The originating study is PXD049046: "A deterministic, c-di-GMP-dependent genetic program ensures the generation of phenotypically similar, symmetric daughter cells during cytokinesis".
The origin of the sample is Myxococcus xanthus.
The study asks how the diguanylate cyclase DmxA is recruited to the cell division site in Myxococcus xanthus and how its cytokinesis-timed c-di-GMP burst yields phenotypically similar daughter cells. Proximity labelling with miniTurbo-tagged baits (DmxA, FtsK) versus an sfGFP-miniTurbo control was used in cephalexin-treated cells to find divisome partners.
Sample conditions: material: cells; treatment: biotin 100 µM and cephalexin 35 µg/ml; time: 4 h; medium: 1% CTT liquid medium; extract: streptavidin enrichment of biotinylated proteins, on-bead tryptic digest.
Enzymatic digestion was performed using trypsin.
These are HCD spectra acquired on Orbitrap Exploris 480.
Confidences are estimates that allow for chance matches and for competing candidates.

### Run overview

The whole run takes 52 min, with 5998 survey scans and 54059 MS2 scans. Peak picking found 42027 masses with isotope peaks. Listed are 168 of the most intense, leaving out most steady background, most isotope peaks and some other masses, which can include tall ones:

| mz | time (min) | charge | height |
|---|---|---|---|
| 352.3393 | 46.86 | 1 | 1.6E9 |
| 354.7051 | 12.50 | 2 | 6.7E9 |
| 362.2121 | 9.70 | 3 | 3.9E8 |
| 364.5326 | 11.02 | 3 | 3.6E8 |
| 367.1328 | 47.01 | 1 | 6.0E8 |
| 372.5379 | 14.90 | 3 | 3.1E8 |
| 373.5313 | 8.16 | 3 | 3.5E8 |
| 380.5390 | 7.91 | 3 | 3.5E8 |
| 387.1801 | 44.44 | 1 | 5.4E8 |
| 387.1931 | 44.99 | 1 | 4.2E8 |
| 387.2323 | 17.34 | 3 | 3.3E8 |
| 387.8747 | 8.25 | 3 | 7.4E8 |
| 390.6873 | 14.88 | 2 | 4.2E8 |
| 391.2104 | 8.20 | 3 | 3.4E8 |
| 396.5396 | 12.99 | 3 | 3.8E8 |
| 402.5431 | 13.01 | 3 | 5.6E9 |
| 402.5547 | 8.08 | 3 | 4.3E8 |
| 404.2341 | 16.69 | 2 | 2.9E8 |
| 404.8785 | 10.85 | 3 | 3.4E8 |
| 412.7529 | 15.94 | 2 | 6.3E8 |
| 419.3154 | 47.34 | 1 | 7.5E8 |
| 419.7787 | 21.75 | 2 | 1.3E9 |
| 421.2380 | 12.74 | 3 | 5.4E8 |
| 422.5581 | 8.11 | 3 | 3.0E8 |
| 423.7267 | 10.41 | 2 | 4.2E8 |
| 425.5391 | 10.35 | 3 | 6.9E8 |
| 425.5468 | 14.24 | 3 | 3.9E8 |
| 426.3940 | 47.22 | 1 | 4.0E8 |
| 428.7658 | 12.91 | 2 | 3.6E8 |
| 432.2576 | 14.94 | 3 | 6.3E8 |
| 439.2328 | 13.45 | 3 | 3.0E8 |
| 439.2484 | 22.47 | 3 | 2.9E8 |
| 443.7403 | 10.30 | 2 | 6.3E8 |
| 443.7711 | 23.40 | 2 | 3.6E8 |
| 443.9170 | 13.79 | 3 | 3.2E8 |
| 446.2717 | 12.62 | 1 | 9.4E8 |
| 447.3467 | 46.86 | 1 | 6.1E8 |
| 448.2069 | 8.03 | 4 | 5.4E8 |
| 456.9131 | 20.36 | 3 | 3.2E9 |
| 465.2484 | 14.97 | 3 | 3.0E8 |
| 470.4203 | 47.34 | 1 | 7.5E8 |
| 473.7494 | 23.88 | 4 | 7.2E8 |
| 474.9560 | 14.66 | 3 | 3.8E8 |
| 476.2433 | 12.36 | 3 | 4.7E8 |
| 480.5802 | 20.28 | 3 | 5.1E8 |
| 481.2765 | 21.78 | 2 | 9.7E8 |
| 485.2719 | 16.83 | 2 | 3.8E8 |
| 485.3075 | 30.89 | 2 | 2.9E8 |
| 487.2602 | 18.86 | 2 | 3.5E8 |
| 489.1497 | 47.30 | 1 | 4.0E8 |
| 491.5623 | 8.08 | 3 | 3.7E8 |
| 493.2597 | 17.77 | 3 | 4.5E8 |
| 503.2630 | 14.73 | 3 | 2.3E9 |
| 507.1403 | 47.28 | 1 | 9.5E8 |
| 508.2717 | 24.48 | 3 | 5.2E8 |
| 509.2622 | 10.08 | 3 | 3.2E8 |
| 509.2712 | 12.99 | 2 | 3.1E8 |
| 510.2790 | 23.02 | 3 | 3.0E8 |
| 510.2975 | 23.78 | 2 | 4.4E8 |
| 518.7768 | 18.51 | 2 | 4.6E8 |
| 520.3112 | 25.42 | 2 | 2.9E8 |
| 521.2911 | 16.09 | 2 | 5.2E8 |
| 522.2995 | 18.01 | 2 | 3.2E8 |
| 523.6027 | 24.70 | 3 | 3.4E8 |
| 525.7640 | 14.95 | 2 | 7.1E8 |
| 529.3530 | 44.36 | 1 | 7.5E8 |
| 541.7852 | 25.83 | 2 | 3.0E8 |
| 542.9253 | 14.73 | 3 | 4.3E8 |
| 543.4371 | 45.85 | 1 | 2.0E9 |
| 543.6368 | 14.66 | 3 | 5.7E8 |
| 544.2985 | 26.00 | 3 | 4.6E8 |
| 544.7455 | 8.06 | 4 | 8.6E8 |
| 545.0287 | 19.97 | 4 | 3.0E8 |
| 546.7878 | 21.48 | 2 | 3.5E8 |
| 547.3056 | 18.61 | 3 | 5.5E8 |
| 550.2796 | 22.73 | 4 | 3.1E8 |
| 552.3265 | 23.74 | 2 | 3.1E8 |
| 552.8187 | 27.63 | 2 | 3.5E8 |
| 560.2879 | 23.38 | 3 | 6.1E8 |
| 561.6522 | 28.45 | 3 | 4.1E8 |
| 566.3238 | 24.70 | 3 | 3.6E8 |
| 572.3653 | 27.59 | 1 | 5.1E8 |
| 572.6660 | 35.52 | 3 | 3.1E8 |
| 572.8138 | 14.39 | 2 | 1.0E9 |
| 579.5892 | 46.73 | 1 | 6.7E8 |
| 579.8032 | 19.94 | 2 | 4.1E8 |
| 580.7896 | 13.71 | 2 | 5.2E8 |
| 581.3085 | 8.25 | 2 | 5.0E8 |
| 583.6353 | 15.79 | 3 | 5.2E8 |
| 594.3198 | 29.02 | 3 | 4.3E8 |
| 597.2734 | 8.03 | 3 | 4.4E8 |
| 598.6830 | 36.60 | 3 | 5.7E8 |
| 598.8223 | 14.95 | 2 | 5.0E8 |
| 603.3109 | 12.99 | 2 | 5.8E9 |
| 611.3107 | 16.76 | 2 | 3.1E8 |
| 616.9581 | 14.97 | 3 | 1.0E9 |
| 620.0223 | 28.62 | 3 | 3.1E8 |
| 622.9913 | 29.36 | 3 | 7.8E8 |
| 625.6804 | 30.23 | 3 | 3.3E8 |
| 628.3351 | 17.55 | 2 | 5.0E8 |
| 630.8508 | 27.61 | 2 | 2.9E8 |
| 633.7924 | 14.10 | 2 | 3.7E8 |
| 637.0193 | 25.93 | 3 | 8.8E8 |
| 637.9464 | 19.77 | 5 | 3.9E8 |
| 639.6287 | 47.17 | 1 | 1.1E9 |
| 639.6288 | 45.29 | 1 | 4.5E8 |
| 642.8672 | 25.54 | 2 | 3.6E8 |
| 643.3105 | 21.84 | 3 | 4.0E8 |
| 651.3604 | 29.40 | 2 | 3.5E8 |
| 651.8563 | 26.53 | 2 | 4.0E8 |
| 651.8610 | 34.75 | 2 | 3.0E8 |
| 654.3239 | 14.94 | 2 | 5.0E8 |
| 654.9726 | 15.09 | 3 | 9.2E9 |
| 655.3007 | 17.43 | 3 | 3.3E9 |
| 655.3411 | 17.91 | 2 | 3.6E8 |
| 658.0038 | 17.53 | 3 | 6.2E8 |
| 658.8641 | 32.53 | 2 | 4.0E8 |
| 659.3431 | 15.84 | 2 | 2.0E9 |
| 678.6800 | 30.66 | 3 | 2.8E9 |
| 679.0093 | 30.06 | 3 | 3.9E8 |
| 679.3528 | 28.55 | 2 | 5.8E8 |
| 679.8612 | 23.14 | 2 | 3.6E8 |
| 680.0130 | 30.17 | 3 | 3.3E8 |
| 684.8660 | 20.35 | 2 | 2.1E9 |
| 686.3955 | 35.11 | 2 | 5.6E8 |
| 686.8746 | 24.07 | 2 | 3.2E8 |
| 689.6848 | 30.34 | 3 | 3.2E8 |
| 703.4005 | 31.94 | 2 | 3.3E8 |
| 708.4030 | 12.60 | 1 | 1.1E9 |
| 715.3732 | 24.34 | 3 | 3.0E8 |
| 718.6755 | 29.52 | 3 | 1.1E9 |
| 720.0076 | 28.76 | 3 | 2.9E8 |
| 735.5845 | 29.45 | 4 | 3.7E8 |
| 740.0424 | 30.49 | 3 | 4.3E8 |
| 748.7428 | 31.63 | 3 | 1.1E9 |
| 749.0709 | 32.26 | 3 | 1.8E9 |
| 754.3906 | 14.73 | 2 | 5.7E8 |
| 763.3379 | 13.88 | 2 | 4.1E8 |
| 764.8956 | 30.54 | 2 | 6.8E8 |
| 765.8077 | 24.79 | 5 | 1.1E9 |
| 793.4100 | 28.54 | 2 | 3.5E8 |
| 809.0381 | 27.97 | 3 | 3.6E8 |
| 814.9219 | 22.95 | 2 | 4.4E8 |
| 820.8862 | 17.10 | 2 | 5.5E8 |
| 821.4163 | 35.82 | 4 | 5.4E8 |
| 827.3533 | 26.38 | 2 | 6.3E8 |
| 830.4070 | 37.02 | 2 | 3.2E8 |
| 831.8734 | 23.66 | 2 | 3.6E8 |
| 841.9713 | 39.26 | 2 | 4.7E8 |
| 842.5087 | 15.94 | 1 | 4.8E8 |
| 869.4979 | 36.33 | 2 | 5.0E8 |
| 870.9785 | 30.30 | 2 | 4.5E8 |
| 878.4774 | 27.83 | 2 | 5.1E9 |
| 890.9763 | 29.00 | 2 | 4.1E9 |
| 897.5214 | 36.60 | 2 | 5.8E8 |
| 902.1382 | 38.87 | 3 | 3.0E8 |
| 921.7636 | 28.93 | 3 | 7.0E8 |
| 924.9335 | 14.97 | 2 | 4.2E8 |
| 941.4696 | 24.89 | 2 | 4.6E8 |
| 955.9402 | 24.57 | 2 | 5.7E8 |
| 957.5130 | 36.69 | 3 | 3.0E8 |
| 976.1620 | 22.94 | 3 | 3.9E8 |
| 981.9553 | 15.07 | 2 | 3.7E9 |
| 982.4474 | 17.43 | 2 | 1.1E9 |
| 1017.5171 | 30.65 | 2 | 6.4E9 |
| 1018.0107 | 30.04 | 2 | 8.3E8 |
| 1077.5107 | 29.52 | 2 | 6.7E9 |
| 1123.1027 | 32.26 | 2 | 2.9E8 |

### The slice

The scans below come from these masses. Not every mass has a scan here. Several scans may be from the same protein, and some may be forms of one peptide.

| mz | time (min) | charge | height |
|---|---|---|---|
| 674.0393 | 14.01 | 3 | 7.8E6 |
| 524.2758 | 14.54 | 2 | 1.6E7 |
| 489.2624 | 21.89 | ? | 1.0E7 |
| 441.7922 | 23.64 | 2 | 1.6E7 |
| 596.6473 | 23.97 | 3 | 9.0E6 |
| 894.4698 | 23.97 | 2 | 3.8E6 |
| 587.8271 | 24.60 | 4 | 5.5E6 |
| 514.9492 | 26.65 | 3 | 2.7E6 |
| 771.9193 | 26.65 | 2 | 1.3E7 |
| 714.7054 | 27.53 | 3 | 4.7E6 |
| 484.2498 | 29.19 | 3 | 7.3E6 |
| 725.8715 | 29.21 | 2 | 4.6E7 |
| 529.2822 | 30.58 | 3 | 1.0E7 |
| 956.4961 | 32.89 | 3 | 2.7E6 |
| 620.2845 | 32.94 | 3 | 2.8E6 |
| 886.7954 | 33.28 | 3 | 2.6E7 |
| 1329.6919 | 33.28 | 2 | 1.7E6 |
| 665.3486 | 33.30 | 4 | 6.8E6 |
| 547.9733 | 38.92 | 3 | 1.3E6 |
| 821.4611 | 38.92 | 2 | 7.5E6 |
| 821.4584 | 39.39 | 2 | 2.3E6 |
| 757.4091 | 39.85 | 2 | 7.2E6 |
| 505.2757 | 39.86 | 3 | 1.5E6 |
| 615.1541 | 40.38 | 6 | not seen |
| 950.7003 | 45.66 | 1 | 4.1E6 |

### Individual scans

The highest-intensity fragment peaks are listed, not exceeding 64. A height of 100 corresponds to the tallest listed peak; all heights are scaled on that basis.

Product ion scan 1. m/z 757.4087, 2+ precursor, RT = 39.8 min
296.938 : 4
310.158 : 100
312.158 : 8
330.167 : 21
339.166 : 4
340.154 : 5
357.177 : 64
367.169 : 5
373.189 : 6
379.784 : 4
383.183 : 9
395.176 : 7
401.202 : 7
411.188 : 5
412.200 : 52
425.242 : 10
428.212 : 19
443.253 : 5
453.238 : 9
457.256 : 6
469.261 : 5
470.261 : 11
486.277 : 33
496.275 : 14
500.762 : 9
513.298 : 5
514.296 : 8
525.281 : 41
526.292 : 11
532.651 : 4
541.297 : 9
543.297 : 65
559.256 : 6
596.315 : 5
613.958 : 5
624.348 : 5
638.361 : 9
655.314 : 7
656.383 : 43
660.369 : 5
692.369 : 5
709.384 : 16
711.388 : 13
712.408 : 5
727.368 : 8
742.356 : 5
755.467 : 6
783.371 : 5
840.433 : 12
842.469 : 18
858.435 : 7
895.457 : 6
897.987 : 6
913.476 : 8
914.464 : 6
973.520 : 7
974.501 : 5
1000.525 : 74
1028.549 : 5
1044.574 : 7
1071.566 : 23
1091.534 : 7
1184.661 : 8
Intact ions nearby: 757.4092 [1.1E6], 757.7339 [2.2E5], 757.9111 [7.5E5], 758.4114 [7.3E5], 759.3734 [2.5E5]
Rank 1: LNEIAMSVIGK(+226.08)I
Posterior probability: 90%
Protein: Uncharacterized protein (BHS09_11790, A0A4Y6BMN2)
Labelled peaks:
y_3 543.297
b_3 357.177
y_4 656.383
y_2 486.277
int. NEIA 428.212
y_6 842.469
b_8-H2O 840.433
b_4 470.261
b_5 541.297
b_4-NH3 453.238
y_8 1044.574
b_6-NH3 655.314
y_7 973.520
b_8 858.435
b_3-NH3 340.154
b_7-NH3 742.356
b_10 1028.549
b_3-H2O 339.166

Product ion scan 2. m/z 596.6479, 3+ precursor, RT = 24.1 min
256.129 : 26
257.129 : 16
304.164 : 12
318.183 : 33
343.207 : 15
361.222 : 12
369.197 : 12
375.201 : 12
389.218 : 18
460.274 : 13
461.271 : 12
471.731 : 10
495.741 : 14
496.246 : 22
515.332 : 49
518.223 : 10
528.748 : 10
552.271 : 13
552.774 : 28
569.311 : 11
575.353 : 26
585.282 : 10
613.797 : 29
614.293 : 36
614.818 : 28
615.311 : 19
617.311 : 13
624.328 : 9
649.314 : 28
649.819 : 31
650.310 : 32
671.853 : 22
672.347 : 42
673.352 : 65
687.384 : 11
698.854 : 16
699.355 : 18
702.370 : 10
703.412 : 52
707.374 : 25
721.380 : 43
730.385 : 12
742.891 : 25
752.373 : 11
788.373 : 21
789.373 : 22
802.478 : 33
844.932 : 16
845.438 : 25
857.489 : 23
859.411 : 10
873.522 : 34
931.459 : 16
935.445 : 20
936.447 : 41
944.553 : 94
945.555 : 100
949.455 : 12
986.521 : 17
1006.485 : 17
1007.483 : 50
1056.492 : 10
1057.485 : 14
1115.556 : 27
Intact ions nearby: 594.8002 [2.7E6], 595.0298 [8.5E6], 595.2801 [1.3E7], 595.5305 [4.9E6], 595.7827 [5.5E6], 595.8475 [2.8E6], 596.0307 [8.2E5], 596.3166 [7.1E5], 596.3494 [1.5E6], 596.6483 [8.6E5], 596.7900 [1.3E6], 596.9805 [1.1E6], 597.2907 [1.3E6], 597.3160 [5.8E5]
Rank 1: VGFAANIEEGLESKPAR
Posterior probability: 99%
Protein: Large ribosomal subunit protein uL5 (rplE, A0A4Y6CCR0)
Labelled peaks:
y_10 1115.556
y_13 2+ 707.374
y_14 2+ 742.891
y_16 2+ 13C 845.438
y_8 857.489
y_12 2+ 671.853
y_13-NH3 2+ 13C 699.355
y_9 986.521
b_9 931.459
y_16 2+ 844.932
y_13-NH3 2+ 698.854
y_3 343.207
b_4 375.201
b_3 304.164
y_6 687.384
Probable second peptide in the scan: FVAAVQTLVSR (2+), giving b_3 318.183, y_3 361.222, b_4 389.218, y_5 575.353, y_6 703.412, y_7 802.478, y_9 944.553

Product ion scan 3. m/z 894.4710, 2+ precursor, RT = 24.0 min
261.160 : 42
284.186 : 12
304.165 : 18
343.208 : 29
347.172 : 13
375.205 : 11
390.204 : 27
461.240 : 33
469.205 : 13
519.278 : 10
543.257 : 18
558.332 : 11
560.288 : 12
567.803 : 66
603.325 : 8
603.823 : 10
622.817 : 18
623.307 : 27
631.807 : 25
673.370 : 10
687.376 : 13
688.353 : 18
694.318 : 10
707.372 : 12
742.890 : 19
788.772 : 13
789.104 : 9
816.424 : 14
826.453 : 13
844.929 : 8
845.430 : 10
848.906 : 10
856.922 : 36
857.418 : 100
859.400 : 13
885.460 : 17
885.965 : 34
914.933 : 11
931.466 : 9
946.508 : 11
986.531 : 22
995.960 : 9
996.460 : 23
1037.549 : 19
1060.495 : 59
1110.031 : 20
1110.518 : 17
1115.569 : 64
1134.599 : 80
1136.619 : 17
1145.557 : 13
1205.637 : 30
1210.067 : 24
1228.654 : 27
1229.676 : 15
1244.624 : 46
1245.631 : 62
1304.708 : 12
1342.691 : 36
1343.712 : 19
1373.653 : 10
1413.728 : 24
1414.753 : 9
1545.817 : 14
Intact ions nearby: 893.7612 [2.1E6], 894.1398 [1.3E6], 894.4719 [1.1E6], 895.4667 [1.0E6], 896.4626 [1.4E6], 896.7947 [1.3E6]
The same neutral mass as scan 2, at another charge and at about the same time. The peaks in common include that scan's b_9, y_3, y_6, y_9, y_10, y_13 2+, y_14 2+ and y_16 2+.
Rank 1: VGFAANIEEGLESKPAR
Posterior probability: 99%
Protein: Large ribosomal subunit protein uL5 (rplE, A0A4Y6CCR0)
Labelled peaks:
y_10 1115.569
y_12 1342.691
parent-NH3 2+ 885.965
y_3 343.208
y_11 1228.654
y_13 1413.728
y_9 986.531
y_14 2+ 742.890
b_3 304.165
b_6-NH3 543.257
parent-H2O 2+ 885.460
y_15 2+ 816.424
int. GFAA 347.172
y_6 687.376
y_13 2+ 707.372
b_6 560.288
y_5 558.332
b_4 375.205
y_16 2+ 13C 845.430
b_7 673.370
b_9 931.466
y_16 2+ 844.929

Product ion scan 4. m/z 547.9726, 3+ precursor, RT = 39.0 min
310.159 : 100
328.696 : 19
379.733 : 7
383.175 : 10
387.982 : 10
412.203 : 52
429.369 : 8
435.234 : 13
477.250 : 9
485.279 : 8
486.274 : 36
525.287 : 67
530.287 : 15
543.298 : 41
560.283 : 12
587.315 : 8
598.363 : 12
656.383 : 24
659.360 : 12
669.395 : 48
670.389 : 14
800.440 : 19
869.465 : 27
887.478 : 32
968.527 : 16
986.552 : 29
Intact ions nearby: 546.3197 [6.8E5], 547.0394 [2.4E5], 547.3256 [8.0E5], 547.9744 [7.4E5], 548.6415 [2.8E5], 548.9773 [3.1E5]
Compared with scan 1, this peptide measures about 128.09 Da heavier. The peaks in common include scan 1's y_2, y_3 and y_4. Moved by the same mass: scan 1's b_3 to 485.279 (b_4 here), b_4 to 598.363 (b_5 here), b_5 to 669.395 (b_6 here).
Rank 1: KLNEIAMSVIGK(+226.08)I
Posterior probability: 85%
Next best: other - 15%
Protein: Uncharacterized protein (BHS09_11790, A0A4Y6BMN2)
Labelled peaks:
y_3-H2O 525.287
int. GK(+226.08) 412.203
b_6 669.395
y_3 543.298
y_2 486.274
b_8 887.478
b_9 986.552
b_8-H2O 869.465
y_4 656.383
y_4 2+ 328.696
b_7 800.440
b_9-H2O 968.527
b_8-H2O 2+ 435.234
b_5 598.363
b_4 485.279

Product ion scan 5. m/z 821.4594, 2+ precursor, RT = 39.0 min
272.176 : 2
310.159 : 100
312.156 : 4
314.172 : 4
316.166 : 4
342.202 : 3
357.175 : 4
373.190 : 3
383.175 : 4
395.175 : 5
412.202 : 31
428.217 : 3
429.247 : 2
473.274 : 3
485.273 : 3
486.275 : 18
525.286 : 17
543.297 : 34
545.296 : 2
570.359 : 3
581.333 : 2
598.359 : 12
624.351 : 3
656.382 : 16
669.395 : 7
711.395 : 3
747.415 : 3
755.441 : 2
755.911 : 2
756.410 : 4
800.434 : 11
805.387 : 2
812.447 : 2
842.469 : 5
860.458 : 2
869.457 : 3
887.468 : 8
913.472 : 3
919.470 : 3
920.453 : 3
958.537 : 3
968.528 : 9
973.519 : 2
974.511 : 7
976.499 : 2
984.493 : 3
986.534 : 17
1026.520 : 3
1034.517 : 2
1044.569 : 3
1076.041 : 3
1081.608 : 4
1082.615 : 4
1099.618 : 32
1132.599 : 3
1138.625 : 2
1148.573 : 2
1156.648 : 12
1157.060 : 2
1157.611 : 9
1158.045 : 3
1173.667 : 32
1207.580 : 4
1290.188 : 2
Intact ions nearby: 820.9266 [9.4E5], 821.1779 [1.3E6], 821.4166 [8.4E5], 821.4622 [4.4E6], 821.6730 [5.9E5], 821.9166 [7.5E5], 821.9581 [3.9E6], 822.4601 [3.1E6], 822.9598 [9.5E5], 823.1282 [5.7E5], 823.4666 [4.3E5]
Same neutral mass as scan 4, at another charge and at about the same time. Shared peaks include scan 4's b_5, b_6, b_7, b_8, b_9, y_2, y_3 and y_4.
Rank 1: KLNEIAMSVIGK(+226.08)I
Posterior probability: 90%
Protein: Uncharacterized protein (BHS09_11790, A0A4Y6BMN2)
Labelled peaks:
y_3 543.297
b_10 1099.618
int. GK(+226.08) 412.202
y_2 486.275
b_9 986.534
y_3-H2O 525.286
y_4 656.382
b_11 1156.648
b_5 598.359
b_7 800.434
b_9-H2O 968.528
b_8 887.468
b_6 669.395
b_10-H2O 13C 1082.615
int. LNE 357.175
int. EIA 314.172
b_10-H2O 1081.608
a_9 958.537
b_8-H2O 869.457
int. VIGK(+226.08) 624.351
b_4 485.273
y_8 1044.569
a_5 570.359
int. NEIA 428.217
parent-H2O 2+ 812.447
b_5-NH3 581.333
y_7 973.519
b_11-H2O 1138.625
b_12 2+ 755.911

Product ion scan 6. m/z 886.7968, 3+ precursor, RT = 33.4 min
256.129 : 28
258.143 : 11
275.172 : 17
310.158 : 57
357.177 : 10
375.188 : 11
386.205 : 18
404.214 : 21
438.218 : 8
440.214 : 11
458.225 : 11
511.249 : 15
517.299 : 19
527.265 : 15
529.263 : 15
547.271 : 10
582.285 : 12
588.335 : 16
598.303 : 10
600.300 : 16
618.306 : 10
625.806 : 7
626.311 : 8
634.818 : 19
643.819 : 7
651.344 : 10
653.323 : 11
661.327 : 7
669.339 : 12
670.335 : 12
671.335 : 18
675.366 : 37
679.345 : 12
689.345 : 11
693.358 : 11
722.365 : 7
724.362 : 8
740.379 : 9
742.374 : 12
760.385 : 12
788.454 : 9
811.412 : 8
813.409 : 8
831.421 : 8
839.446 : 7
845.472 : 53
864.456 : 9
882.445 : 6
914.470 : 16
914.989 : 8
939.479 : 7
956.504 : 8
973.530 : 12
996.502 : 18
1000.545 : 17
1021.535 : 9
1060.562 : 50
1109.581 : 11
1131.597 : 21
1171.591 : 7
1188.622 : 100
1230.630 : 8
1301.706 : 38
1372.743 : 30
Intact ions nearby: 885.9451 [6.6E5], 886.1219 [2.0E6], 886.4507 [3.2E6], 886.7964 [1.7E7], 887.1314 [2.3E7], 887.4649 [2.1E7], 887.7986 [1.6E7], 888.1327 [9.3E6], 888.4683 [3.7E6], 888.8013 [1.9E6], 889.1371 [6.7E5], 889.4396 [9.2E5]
Rank 1: TTATTAAAAATK(+226.08)ALGASQGLSALEQK
Posterior probability: 90%
Protein: Uncharacterized protein (BHS09_11790, A0A4Y6BMN2)
Labelled peaks:
y_12 1188.622
y_8 845.472
y_10 1060.562
y_13 1301.706
y_6 675.366
y_14 1372.743
b_3-H2O 256.129
y_11 1131.597
y_3 404.214
y_4 517.299
b_12-H2O 2+ 634.818
y_3-H2O 386.205
b_8-H2O 671.335
y_2 275.172
y_5 588.335
b_7-H2O 600.300
b_6-H2O 529.263
int. ATK(+226.08) 527.265
b_13-H2O 2+ 670.335
b_9 760.385
b_13 2+ 679.345
y_9 973.530
b_9-H2O 742.374
b_8 689.345
y_2-NH3 258.143
b_5-H2O 458.225
b_4 375.188
int. AATK(+226.08) 598.303
b_7 618.306
b_6 547.271
b_4-H2O 357.177
y_7 788.454
b_10 831.421
y_9-NH3 956.504
b_10-H2O 813.409
y_12-NH3 1171.591
b_12 2+ 643.819

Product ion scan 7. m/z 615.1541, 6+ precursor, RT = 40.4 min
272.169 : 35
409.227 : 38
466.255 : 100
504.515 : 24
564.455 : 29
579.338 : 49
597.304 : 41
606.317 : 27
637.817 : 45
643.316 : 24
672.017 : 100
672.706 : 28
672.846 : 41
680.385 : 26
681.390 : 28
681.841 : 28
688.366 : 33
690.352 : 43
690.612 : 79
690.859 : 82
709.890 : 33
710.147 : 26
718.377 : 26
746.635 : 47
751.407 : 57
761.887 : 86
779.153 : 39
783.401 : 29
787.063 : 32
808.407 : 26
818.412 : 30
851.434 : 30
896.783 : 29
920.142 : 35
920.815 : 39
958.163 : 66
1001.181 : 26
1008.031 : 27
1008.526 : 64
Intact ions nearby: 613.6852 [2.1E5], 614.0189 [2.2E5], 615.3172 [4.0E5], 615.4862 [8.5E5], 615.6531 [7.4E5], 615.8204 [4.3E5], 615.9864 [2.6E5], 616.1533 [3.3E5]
Rank 1: none found
Part of the spectrum fits: LEITTEELANTIHAHPTLSEIVHEGAEATLGHPR (6+), giving y_2 272.169, y_3 409.227, y_4 466.255, y_5 579.338, y_6 680.385, y_10 1008.526

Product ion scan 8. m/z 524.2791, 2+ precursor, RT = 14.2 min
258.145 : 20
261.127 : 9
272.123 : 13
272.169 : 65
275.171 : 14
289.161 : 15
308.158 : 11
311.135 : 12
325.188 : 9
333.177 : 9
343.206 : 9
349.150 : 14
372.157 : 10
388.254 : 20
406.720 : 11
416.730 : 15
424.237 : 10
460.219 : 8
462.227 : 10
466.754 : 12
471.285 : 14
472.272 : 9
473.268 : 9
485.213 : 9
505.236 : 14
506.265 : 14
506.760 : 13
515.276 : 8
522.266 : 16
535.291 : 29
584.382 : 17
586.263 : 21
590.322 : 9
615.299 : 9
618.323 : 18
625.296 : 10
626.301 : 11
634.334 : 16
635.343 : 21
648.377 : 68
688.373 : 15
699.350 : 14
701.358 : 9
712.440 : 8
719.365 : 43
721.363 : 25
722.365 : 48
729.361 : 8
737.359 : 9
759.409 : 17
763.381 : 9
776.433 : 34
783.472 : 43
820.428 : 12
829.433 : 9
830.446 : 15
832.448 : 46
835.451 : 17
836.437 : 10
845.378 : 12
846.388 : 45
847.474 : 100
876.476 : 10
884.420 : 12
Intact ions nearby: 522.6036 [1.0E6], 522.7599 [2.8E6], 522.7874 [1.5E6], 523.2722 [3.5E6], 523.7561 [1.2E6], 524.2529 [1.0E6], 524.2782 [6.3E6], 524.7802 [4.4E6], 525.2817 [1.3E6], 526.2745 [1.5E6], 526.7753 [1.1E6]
Rank 1: AEAQLM(+15.99)LQK
Posterior probability: 99%
Protein: Uncharacterized protein (BHS09_11790, A0A4Y6BMN2)
Labelled peaks:
y_7 847.474
y_5 648.377
y_7-CH4SO 783.472
y_6 776.433
y_4 535.291
y_2-NH3 258.145
y_3 388.254
y_6-NH3 759.409
y_7-NH3 830.446
y_2 275.171
b_3 272.123
b_8-NH3 884.420
y_7 2+ 424.237
parent-H2O 2+ 515.276
y_6-CH4SO 712.440
int. AQLM(+15.99) 460.219
Probable second peptide in the scan: DTLTITDNR (2+), giving y_2 289.161, y_4 505.236, y_5 618.323, y_6 719.365, y_7 832.448

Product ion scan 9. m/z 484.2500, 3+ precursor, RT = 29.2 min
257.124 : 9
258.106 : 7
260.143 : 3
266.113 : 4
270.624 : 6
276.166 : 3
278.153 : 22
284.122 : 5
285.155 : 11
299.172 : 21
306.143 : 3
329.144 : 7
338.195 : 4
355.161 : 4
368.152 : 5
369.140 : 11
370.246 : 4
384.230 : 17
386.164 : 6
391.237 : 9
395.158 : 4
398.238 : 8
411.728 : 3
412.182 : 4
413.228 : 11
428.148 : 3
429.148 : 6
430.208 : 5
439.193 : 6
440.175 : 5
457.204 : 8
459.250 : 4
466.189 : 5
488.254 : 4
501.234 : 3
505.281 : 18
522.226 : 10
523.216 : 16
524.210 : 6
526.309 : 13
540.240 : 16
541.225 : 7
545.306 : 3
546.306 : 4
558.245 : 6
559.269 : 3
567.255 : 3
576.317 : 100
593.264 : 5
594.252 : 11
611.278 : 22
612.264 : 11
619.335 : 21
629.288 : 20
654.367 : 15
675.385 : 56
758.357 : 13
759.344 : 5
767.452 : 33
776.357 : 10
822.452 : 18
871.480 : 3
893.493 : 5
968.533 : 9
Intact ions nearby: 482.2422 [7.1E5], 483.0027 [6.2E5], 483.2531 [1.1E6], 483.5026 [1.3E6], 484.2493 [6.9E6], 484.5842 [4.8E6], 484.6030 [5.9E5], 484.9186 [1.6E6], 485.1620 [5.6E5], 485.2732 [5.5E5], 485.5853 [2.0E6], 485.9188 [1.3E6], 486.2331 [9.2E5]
Rank 1: QQEATAFVANLMK
Posterior probability: 99%
Protein: Uncharacterized protein (BHS09_11790, A0A4Y6BMN2)
Labelled peaks:
y_5 576.317
y_6 675.385
y_2 278.153
b_6-H2O 611.278
int. ANL 299.172
b_6 629.288
y_4 505.281
y_7 822.452
b_5-H2O 540.240
int. VAN 285.155
b_6-NH3 612.264
b_3-NH3 369.140
b_7 776.357
y_3 391.237
b_2 257.124
int. VANL 398.238
b_4 457.204
int. QE 258.106
b_5-NH3 541.225
int. QEA 329.144
b_3 386.164
b_4-H2O 439.193
b_4-NH3 440.175
y_8 893.493
b_3-H2O 368.152
y_6 2+ 338.195
y_4-NH3 488.254
y_7 2+ 411.728
y_2-H2O 260.143

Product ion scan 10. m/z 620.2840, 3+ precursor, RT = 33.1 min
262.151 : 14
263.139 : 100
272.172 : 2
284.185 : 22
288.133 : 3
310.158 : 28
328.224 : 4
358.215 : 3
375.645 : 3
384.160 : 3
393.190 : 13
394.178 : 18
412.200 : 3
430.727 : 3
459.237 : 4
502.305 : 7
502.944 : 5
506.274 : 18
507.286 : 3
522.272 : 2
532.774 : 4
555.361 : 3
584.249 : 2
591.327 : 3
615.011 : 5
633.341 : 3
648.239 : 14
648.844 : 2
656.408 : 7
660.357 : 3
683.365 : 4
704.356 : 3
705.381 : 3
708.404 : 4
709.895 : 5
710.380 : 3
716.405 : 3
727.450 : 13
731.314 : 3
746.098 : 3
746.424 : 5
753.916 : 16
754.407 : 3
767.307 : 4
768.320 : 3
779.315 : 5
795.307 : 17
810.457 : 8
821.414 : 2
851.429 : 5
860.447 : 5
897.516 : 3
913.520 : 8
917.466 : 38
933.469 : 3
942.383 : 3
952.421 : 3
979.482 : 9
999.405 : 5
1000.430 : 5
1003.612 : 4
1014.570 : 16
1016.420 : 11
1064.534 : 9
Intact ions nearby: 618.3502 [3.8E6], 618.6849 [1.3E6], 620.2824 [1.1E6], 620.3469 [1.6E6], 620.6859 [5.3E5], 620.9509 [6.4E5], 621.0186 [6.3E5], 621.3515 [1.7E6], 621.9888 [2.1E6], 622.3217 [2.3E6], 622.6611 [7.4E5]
Rank 1: no peptide assigned

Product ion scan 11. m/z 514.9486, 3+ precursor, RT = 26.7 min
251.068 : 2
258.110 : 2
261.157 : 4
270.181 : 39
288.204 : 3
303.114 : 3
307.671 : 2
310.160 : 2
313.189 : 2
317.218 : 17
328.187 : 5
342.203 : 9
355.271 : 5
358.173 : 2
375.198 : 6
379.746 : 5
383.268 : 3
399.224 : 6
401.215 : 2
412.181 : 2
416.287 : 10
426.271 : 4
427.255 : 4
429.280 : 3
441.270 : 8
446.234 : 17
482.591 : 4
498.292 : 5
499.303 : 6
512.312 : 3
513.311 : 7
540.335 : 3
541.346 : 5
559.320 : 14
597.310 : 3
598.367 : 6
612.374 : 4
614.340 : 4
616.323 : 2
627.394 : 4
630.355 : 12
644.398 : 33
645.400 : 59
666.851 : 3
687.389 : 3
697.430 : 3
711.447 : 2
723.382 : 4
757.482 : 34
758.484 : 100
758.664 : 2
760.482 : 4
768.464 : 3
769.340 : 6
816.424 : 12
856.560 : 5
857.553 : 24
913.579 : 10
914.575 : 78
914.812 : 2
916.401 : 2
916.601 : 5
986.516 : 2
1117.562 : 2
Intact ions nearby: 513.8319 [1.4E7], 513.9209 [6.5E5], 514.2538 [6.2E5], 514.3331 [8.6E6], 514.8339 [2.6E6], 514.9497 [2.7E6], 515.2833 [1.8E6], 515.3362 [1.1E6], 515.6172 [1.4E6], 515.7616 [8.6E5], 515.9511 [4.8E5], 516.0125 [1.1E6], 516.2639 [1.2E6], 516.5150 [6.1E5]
Rank 1: IVVNMGLGEALANNK
Posterior probability: 90%
Protein: Large ribosomal subunit protein uL5 (rplE, A0A4Y6CCR0)
Labelled peaks:
y_4 446.234
y_5 559.320
y_8 816.424
y_6 630.355
y_3 375.198
b_4 426.271
b_6 614.340
y_2 261.157
b_6-NH3 597.310
y_3-NH3 358.173
y_10 986.516
y_11 1117.562

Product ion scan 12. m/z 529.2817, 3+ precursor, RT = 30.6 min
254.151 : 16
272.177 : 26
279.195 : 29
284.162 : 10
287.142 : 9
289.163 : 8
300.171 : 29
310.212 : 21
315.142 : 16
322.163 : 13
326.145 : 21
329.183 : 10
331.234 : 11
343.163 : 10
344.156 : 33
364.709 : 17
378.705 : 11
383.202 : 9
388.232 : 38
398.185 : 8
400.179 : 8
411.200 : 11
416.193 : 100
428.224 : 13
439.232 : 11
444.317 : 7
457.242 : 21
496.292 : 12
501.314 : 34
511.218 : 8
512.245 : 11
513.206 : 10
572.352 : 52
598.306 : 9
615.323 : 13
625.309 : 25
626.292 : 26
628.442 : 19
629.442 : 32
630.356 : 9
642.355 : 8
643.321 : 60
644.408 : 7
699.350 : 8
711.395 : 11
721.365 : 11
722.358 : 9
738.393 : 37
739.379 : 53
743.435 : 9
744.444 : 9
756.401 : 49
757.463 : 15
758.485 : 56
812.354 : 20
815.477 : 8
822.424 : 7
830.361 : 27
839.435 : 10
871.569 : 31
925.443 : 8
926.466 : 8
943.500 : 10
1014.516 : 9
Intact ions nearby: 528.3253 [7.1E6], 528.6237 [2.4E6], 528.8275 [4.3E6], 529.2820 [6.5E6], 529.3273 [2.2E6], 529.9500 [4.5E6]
Rank 1: EFHSIDTLAALVNR
Posterior probability: 90%
Protein: Acyl carrier protein (MXAN_6392, Q1CYK7)
Labelled peaks:
y_5 572.352
y_3 388.232
y_4 501.314
b_7 830.361
b_7-H2O 812.354
b_8-H2O 925.443
y_2 289.163

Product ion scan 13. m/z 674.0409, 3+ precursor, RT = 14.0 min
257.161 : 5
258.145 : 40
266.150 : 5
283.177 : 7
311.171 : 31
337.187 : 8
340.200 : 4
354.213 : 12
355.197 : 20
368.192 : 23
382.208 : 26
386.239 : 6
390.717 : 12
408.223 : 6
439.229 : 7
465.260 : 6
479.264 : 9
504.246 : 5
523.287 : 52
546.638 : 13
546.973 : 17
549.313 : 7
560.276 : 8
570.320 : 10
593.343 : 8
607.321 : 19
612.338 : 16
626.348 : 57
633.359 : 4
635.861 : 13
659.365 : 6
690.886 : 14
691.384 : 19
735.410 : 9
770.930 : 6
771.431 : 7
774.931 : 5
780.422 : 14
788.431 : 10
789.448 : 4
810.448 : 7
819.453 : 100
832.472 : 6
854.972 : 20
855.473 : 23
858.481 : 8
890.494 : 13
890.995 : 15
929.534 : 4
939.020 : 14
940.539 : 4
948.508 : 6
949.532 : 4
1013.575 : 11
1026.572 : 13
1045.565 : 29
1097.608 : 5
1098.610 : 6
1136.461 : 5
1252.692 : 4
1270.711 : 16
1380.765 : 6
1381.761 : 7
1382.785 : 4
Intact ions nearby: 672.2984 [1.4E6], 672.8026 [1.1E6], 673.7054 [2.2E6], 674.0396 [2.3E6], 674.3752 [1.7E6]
Rank 1: unknown

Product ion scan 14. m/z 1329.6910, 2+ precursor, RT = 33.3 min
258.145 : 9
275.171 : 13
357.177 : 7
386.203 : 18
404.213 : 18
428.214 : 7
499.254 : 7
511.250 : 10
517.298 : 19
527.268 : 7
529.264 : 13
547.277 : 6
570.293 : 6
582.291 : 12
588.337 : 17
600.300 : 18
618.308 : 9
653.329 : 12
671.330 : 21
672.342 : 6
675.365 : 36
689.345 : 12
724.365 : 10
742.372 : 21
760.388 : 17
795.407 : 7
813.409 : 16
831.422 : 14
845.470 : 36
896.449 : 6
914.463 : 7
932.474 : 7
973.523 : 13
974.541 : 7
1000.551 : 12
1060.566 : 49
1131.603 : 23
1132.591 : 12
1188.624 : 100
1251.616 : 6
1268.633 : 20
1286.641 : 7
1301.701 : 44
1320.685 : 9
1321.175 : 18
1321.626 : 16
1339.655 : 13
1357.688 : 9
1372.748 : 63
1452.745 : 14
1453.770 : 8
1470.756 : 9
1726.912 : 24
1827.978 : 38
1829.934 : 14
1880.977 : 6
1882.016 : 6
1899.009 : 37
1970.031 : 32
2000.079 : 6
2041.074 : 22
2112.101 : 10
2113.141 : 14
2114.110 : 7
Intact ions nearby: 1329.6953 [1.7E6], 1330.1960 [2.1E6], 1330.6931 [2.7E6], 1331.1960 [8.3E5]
The same neutral mass as scan 6, at another charge and at about the same time. The peaks in common include that scan's y_6, y_8, y_9, y_10, y_11, y_12, y_13 and y_14.
Rank 1: TTATTAAAAATK(+226.08)ALGASQGLSALEQK
Posterior probability: 90%
Protein: Uncharacterized protein (BHS09_11790, A0A4Y6BMN2)
Labelled peaks:
y_12 1188.624
y_14 1372.748
y_10 1060.566
y_13 1301.701
y_16 1827.978
y_17 1899.009
y_6 675.365
y_8 845.470
y_18 1970.031
y_15 1726.912
y_11 1131.603
y_19 2041.074
b_9-H2O 742.372
b_8-H2O 671.330
b_12-H2O 1268.633
y_4 517.298
b_7-H2O 600.300
y_3 404.213
parent-NH3 2+ 1321.175
y_3-H2O 386.203
b_9 760.388
y_5 588.337
b_10-H2O 813.409
b_14-H2O 1452.745
b_10 831.422
y_2 275.171
y_9 973.523
b_13-H2O 1339.655
b_6-H2O 529.264
b_8 689.345
y_20 2112.101
b_13 1357.688
parent-H2O 2+ 1320.685
b_7 618.308
b_14 1470.756
y_2-NH3 258.145
b_11-H2O 914.463
b_12 1286.641
int. ATK(+226.08) 527.268
b_11 932.474
b_4-H2O 357.177
y_17-H2O 1880.977
b_6 547.277

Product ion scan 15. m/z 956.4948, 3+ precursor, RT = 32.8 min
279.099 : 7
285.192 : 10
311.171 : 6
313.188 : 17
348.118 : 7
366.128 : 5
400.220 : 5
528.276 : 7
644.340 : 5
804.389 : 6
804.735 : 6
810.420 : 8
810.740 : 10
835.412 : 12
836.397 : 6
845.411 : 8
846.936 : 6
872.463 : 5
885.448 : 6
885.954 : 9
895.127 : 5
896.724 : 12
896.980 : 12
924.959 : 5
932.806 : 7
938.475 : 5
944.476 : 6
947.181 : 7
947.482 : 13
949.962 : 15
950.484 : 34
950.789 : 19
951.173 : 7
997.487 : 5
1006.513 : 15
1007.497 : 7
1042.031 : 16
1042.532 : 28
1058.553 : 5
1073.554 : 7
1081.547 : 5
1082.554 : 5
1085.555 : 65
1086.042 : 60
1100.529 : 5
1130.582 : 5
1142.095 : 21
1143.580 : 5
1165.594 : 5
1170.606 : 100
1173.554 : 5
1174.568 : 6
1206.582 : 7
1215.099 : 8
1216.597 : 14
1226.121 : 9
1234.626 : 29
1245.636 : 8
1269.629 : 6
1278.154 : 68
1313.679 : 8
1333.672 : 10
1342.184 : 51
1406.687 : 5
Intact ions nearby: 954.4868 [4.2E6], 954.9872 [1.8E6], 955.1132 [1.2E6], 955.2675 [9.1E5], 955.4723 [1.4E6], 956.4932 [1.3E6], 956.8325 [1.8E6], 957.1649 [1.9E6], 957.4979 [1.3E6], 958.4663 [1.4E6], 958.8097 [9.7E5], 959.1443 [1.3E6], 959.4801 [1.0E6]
Rank 1: ALGASQGLSALEQK(+226.08)SLSGLTGPDRER
Posterior probability: 40%
Next best: other - 60%
Protein: Uncharacterized protein (BHS09_11790, A0A4Y6BMN2), if the peptide is right
Labelled peaks:
y_20 2+ 1170.606
y_22 2+ 1278.154
y_18 2+ 1085.555
y_24 2+ 1342.184
parent-H2O 3+ 950.484
y_21 2+ 1234.626
y_17 2+ 13C 1042.532
y_19 2+ 1142.095
b_4 313.188
y_17 2+ 1042.031
y_16 2+ 1006.513
a_4 285.192
y_24-NH3 2+ 1333.672
y_21-NH3 2+ 1226.121
y_14 2+ 13C 885.954
y_23 2+ 1313.679
b_6 528.276
y_14 2+ 885.448
b_12-NH3 13C 1082.554
b_5 400.220
y_24 3+ 895.127
y_12 2+ 644.340
b_12-NH3 1081.547

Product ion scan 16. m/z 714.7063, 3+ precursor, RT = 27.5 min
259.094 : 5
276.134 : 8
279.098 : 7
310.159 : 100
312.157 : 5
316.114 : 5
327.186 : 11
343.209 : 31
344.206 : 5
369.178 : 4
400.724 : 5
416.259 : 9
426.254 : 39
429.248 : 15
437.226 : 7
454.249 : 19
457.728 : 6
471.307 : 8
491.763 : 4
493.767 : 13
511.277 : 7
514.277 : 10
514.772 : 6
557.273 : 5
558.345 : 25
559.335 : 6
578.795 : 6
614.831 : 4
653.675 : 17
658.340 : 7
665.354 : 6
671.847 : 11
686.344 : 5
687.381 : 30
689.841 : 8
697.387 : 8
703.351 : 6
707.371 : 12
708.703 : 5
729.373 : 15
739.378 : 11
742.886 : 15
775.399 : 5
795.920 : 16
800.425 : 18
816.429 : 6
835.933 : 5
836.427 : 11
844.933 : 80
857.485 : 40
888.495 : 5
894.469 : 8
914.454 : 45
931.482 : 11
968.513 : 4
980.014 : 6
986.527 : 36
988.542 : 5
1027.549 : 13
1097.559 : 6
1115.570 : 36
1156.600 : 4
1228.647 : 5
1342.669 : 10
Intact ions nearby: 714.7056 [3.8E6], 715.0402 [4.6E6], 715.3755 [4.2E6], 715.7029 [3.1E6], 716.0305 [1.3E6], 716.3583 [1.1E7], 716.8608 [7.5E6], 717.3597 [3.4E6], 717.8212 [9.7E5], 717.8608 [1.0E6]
Against scan 3, the neutral mass is about 354.17 Da heavier. Recurring here: that scan's y_6, y_9, y_10, y_11, y_13 2+, y_14 2+, y_15 2+ and y_16 2+. Shifted by that mass: scan 3's b_3 to 658.340 (b_4 here), b_4 to 729.373 (b_5 here), b_6 to 914.454 (b_7 here), b_7 to 1027.549 (b_8 here).
Rank 1: K(+226.08)VGFAANIEEGLESKPAR
Posterior probability: 85%
Next best: other - 15%
Protein: Large ribosomal subunit protein uL5 (rplE, A0A4Y6CCR0)
Labelled peaks:
y_16 2+ 844.933
b_7 914.454
y_8 857.485
a_2 426.254
y_10 1115.570
y_9 986.527
y_3 343.209
y_6 687.381
y_5 558.345
b_2 454.249
b_6 800.425
b_5 729.373
y_8 2+ 429.248
y_14 2+ 742.886
y_9 2+ 493.767
b_8 1027.549
y_13 2+ 707.371
y_16-NH3 2+ 836.427
a_1 327.186
y_12 2+ 671.847
b_8 2+ 514.277
b_11 1342.669
y_4 471.307
y_17 2+ 894.469
int. GFA 276.134
b_2-NH3 437.226
b_4 658.340
b_3 511.277
b_7 2+ 457.728
y_10-H2O 1097.559
y_15 2+ 816.429
b_9 2+ 578.795
y_11 1228.647
parent-H2O 3+ 708.703
y_16-H2O 2+ 835.933
int. EE 259.094
int. EEG 316.114
y_9-H2O 968.513
b_9 1156.600
y_11 2+ 614.831

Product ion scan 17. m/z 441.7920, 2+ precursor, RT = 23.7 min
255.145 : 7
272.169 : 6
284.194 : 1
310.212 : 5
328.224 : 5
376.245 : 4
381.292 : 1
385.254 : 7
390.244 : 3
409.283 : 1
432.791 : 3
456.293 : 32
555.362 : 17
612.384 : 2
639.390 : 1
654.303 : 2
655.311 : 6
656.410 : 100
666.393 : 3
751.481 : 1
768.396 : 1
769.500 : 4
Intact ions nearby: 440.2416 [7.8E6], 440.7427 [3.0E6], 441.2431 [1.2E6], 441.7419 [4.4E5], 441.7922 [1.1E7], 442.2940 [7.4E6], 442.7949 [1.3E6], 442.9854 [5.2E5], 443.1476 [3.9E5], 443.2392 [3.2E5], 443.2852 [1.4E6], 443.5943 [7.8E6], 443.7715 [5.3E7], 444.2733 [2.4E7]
Rank 1: LITVALPR
Posterior probability: 99%
Protein: Large ribosomal subunit protein uL5 (rplE, A0A4Y6CCR0)
Labelled peaks:
y_6 656.410
y_4 456.293
y_5 555.362
y_2-NH3 255.145
y_3 385.254
y_2 272.169
b_3-H2O 310.212
b_3 328.224
y_7 769.500
y_7-H2O 2+ 376.245
parent-H2O 2+ 432.791
y_7-H2O 751.481
b_4-H2O 409.283

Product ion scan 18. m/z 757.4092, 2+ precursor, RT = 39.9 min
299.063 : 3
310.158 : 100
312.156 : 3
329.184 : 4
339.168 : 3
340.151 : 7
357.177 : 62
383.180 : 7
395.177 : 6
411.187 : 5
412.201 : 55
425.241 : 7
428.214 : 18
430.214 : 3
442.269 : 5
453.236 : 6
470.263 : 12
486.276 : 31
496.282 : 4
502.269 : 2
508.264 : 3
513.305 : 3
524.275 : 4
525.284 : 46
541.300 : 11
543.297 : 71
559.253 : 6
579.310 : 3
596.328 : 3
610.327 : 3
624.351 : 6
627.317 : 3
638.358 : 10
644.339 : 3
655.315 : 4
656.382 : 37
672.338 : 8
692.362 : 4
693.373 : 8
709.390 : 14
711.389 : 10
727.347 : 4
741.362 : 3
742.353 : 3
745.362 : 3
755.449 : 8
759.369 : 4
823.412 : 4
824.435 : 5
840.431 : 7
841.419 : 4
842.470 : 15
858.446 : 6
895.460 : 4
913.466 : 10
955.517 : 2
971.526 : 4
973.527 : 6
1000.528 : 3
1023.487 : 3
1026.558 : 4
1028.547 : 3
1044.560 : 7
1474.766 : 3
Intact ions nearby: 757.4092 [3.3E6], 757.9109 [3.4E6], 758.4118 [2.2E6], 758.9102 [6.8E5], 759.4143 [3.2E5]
Same precursor as scan 1 and at about the same time. Shared peaks include that scan's b_5, b_8, b_10, y_2, y_3, y_4, y_7 and y_8.
Rank 1: LNEIAMSVIGK(+226.08)I
Posterior probability: 90%
Protein: Uncharacterized protein (BHS09_11790, A0A4Y6BMN2)
Labelled peaks:
y_3 543.297
b_3 357.177
int. GK(+226.08) 412.201
y_3-H2O 525.284
y_4 656.382
y_2 486.276
int. NEIA 428.214
b_4 470.263
b_5 541.300
b_6 672.338
y_5 755.449
b_3-NH3 340.151
b_8-H2O 840.431
y_8 1044.560
int. VIGK(+226.08) 624.351
y_7 973.527
b_4-NH3 453.236
b_8 858.446
a_4 442.269
y_8-H2O 1026.558
b_7 759.369
b_8-NH3 841.419
y_11-NH3 2+ 692.362
a_3 329.184
b_5-NH3 524.275
b_6-NH3 655.315
b_9 971.526
a_5 513.305
b_7-H2O 741.362
b_10 1028.547
b_7-NH3 742.353
b_3-H2O 339.168
y_7-H2O 955.517

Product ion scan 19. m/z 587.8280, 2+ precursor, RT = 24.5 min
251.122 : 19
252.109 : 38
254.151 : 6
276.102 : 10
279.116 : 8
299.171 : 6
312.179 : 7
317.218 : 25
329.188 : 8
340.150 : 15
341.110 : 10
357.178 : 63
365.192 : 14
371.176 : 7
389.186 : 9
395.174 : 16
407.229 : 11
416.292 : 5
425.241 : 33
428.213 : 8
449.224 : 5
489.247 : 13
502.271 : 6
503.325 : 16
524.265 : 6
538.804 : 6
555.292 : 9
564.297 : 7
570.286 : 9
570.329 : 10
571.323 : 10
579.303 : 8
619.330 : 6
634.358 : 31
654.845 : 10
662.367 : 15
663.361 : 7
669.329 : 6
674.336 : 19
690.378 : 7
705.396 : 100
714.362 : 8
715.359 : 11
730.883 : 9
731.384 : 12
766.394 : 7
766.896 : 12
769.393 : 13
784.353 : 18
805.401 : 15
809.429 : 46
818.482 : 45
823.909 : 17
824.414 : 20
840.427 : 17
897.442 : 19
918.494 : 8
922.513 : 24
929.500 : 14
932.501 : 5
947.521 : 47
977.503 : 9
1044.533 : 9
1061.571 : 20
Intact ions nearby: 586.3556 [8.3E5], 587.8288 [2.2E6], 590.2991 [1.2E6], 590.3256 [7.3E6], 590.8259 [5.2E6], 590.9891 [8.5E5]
Compared with scan 1, the neutral mass is about 339.16 Da lighter. The peaks in common include scan 1's b_3. Shifted by that mass: scan 1's y_4 to 317.218 (y_3 here), y_7 to 634.358 (y_6 here), y_8 to 705.396 (y_7 here).
Rank 1: LNEIAMSVIGK
Posterior probability: 99%
Protein: Uncharacterized protein (BHS09_11790, A0A4Y6BMN2)
Labelled peaks:
y_7 705.396
b_3 357.178
y_9 947.521
y_8 818.482
y_6 634.358
y_3 317.218
y_10 1061.571
b_8-H2O 840.427
y_5 503.325
b_3-NH3 340.150
y_9-H2O 929.500
int. AMSV 389.186
y_10-NH3 1044.533
a_3 329.188
int. NEIA 428.213
b_5-NH3 524.265
y_4 416.292

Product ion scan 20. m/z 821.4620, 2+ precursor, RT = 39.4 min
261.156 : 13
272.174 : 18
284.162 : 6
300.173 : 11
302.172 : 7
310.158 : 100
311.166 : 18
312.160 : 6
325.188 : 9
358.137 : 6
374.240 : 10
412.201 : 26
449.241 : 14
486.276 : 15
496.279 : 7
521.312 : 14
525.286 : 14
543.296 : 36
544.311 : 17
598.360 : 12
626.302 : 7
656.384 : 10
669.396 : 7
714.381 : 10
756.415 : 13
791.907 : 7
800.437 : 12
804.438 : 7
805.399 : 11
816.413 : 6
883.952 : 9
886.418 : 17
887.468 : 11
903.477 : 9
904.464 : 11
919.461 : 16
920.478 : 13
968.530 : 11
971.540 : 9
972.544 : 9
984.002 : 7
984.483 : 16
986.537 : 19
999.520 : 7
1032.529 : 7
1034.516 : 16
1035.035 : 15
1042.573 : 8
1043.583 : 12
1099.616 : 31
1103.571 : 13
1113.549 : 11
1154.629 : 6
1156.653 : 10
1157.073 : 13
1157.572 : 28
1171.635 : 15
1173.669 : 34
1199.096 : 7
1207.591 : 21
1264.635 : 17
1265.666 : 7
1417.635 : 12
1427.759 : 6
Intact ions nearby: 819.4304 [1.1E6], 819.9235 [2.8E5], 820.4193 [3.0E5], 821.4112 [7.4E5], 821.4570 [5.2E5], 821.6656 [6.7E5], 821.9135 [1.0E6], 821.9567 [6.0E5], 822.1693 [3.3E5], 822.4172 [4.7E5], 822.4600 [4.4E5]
The same precursor as scan 5 and at about the same time. Recurring here: that scan's b_7, b_8, b_9, b_10, b_11, y_2, y_3 and y_4.
Rank 1: KLNEIAMSVIGK(+226.08)I
Posterior probability: 90%
Protein: Uncharacterized protein (BHS09_11790, A0A4Y6BMN2)
Labelled peaks:
y_3 543.296
b_10 1099.616
b_9 986.537
y_2 486.276
y_3-H2O 525.286
b_5 598.360
b_7 800.437
b_9-H2O 968.530
b_8 887.468
b_11 1156.653
y_4 656.384
b_6 669.396

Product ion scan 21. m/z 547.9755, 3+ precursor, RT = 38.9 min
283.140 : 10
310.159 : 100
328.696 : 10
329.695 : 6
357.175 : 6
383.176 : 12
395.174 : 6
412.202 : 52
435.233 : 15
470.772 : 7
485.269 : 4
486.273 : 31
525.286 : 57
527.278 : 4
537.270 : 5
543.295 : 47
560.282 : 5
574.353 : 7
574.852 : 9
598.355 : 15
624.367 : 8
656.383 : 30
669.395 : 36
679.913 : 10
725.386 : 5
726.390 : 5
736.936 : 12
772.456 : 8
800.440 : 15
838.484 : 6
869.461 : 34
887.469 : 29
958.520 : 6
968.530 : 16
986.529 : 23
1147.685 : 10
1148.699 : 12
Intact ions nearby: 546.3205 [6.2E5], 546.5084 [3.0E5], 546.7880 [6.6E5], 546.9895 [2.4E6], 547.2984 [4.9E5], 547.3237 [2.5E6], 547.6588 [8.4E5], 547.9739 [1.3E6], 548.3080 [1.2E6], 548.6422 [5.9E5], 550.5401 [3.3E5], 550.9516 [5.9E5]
The same neutral mass as scan 5, at another charge and at about the same time. Shared peaks include scan 5's b_5, b_6, b_7, b_8, b_9, y_2, y_3 and y_4.
Rank 1: KLNEIAMSVIGK(+226.08)I
Posterior probability: 90%
Protein: Uncharacterized protein (BHS09_11790, A0A4Y6BMN2)
Labelled peaks:
y_3-H2O 525.286
int. GK(+226.08) 412.202
y_3 543.295
b_6 669.395
b_8-H2O 869.461
y_2 486.273
y_4 656.383
b_8 887.469
b_9 986.529
b_9-H2O 968.530
b_5 598.355
b_8-H2O 2+ 435.233
b_7 800.440
y_4 2+ 328.696
int. LNE 357.175
b_4 485.269

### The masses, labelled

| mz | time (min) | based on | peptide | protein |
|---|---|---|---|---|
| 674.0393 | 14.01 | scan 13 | unknown | - |
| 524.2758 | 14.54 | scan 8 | AEAQLM(+15.99)LQK | Uncharacterized protein (A0A4Y6BMN2) |
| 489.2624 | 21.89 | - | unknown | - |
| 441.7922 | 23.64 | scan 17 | LITVALPR | rplE |
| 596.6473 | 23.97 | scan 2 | VGFAANIEEGLESKPAR | rplE |
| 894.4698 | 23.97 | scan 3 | VGFAANIEEGLESKPAR | rplE |
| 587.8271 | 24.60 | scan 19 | LNEIAMSVIGK | Uncharacterized protein (A0A4Y6BMN2) |
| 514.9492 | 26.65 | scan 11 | IVVNMGLGEALANNK | rplE |
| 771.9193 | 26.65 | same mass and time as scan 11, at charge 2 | IVVNMGLGEALANNK | rplE |
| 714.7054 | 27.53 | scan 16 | K(+226.08)VGFAANIEEGLESKPAR | rplE |
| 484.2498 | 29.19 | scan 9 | QQEATAFVANLMK | Uncharacterized protein (A0A4Y6BMN2) |
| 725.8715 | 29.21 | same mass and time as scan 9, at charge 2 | QQEATAFVANLMK | Uncharacterized protein (A0A4Y6BMN2) |
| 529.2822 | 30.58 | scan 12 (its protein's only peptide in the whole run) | EFHSIDTLAALVNR | Acyl carrier protein (Q1CYK7) (rests on one peptide) |
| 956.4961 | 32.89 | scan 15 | ALGASQGLSALEQK(+226.08)SLSGLTGPDRER (only a guess) | Uncharacterized protein (A0A4Y6BMN2), if the peptide is right |
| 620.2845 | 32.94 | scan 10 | unknown | - |
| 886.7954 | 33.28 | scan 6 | TTATTAAAAATK(+226.08)ALGASQGLSALEQK | Uncharacterized protein (A0A4Y6BMN2) |
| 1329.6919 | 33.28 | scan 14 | TTATTAAAAATK(+226.08)ALGASQGLSALEQK | Uncharacterized protein (A0A4Y6BMN2) |
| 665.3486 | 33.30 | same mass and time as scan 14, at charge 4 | TTATTAAAAATK(+226.08)ALGASQGLSALEQK | Uncharacterized protein (A0A4Y6BMN2) |
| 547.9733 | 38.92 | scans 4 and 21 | KLNEIAMSVIGK(+226.08)I | Uncharacterized protein (A0A4Y6BMN2) |
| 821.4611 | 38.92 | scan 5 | KLNEIAMSVIGK(+226.08)I | Uncharacterized protein (A0A4Y6BMN2) |
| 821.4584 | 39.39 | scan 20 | KLNEIAMSVIGK(+226.08)I | Uncharacterized protein (A0A4Y6BMN2) |
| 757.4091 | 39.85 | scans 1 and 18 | LNEIAMSVIGK(+226.08)I | Uncharacterized protein (A0A4Y6BMN2) |
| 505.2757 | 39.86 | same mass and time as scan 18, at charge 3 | LNEIAMSVIGK(+226.08)I | Uncharacterized protein (A0A4Y6BMN2) |
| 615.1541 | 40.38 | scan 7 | unknown | - |
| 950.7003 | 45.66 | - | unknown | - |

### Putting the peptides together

- Scans 1, 4, 5, 6, 8, 9, 14, 18, 19, 20 and 21: 6 peptides of Uncharacterized protein (BHS09_11790, A0A4Y6BMN2). These scans cover residues 2-27 and 40-74 of its 74 residues. Scan 15 may belong here too.
- Scans 2, 3, 11, 16 and 17: 4 peptides of Large ribosomal subunit protein uL5 (rplE, A0A4Y6CCR0). These scans cover residues 24-41, 72-86 and 141-148 of its 217 residues.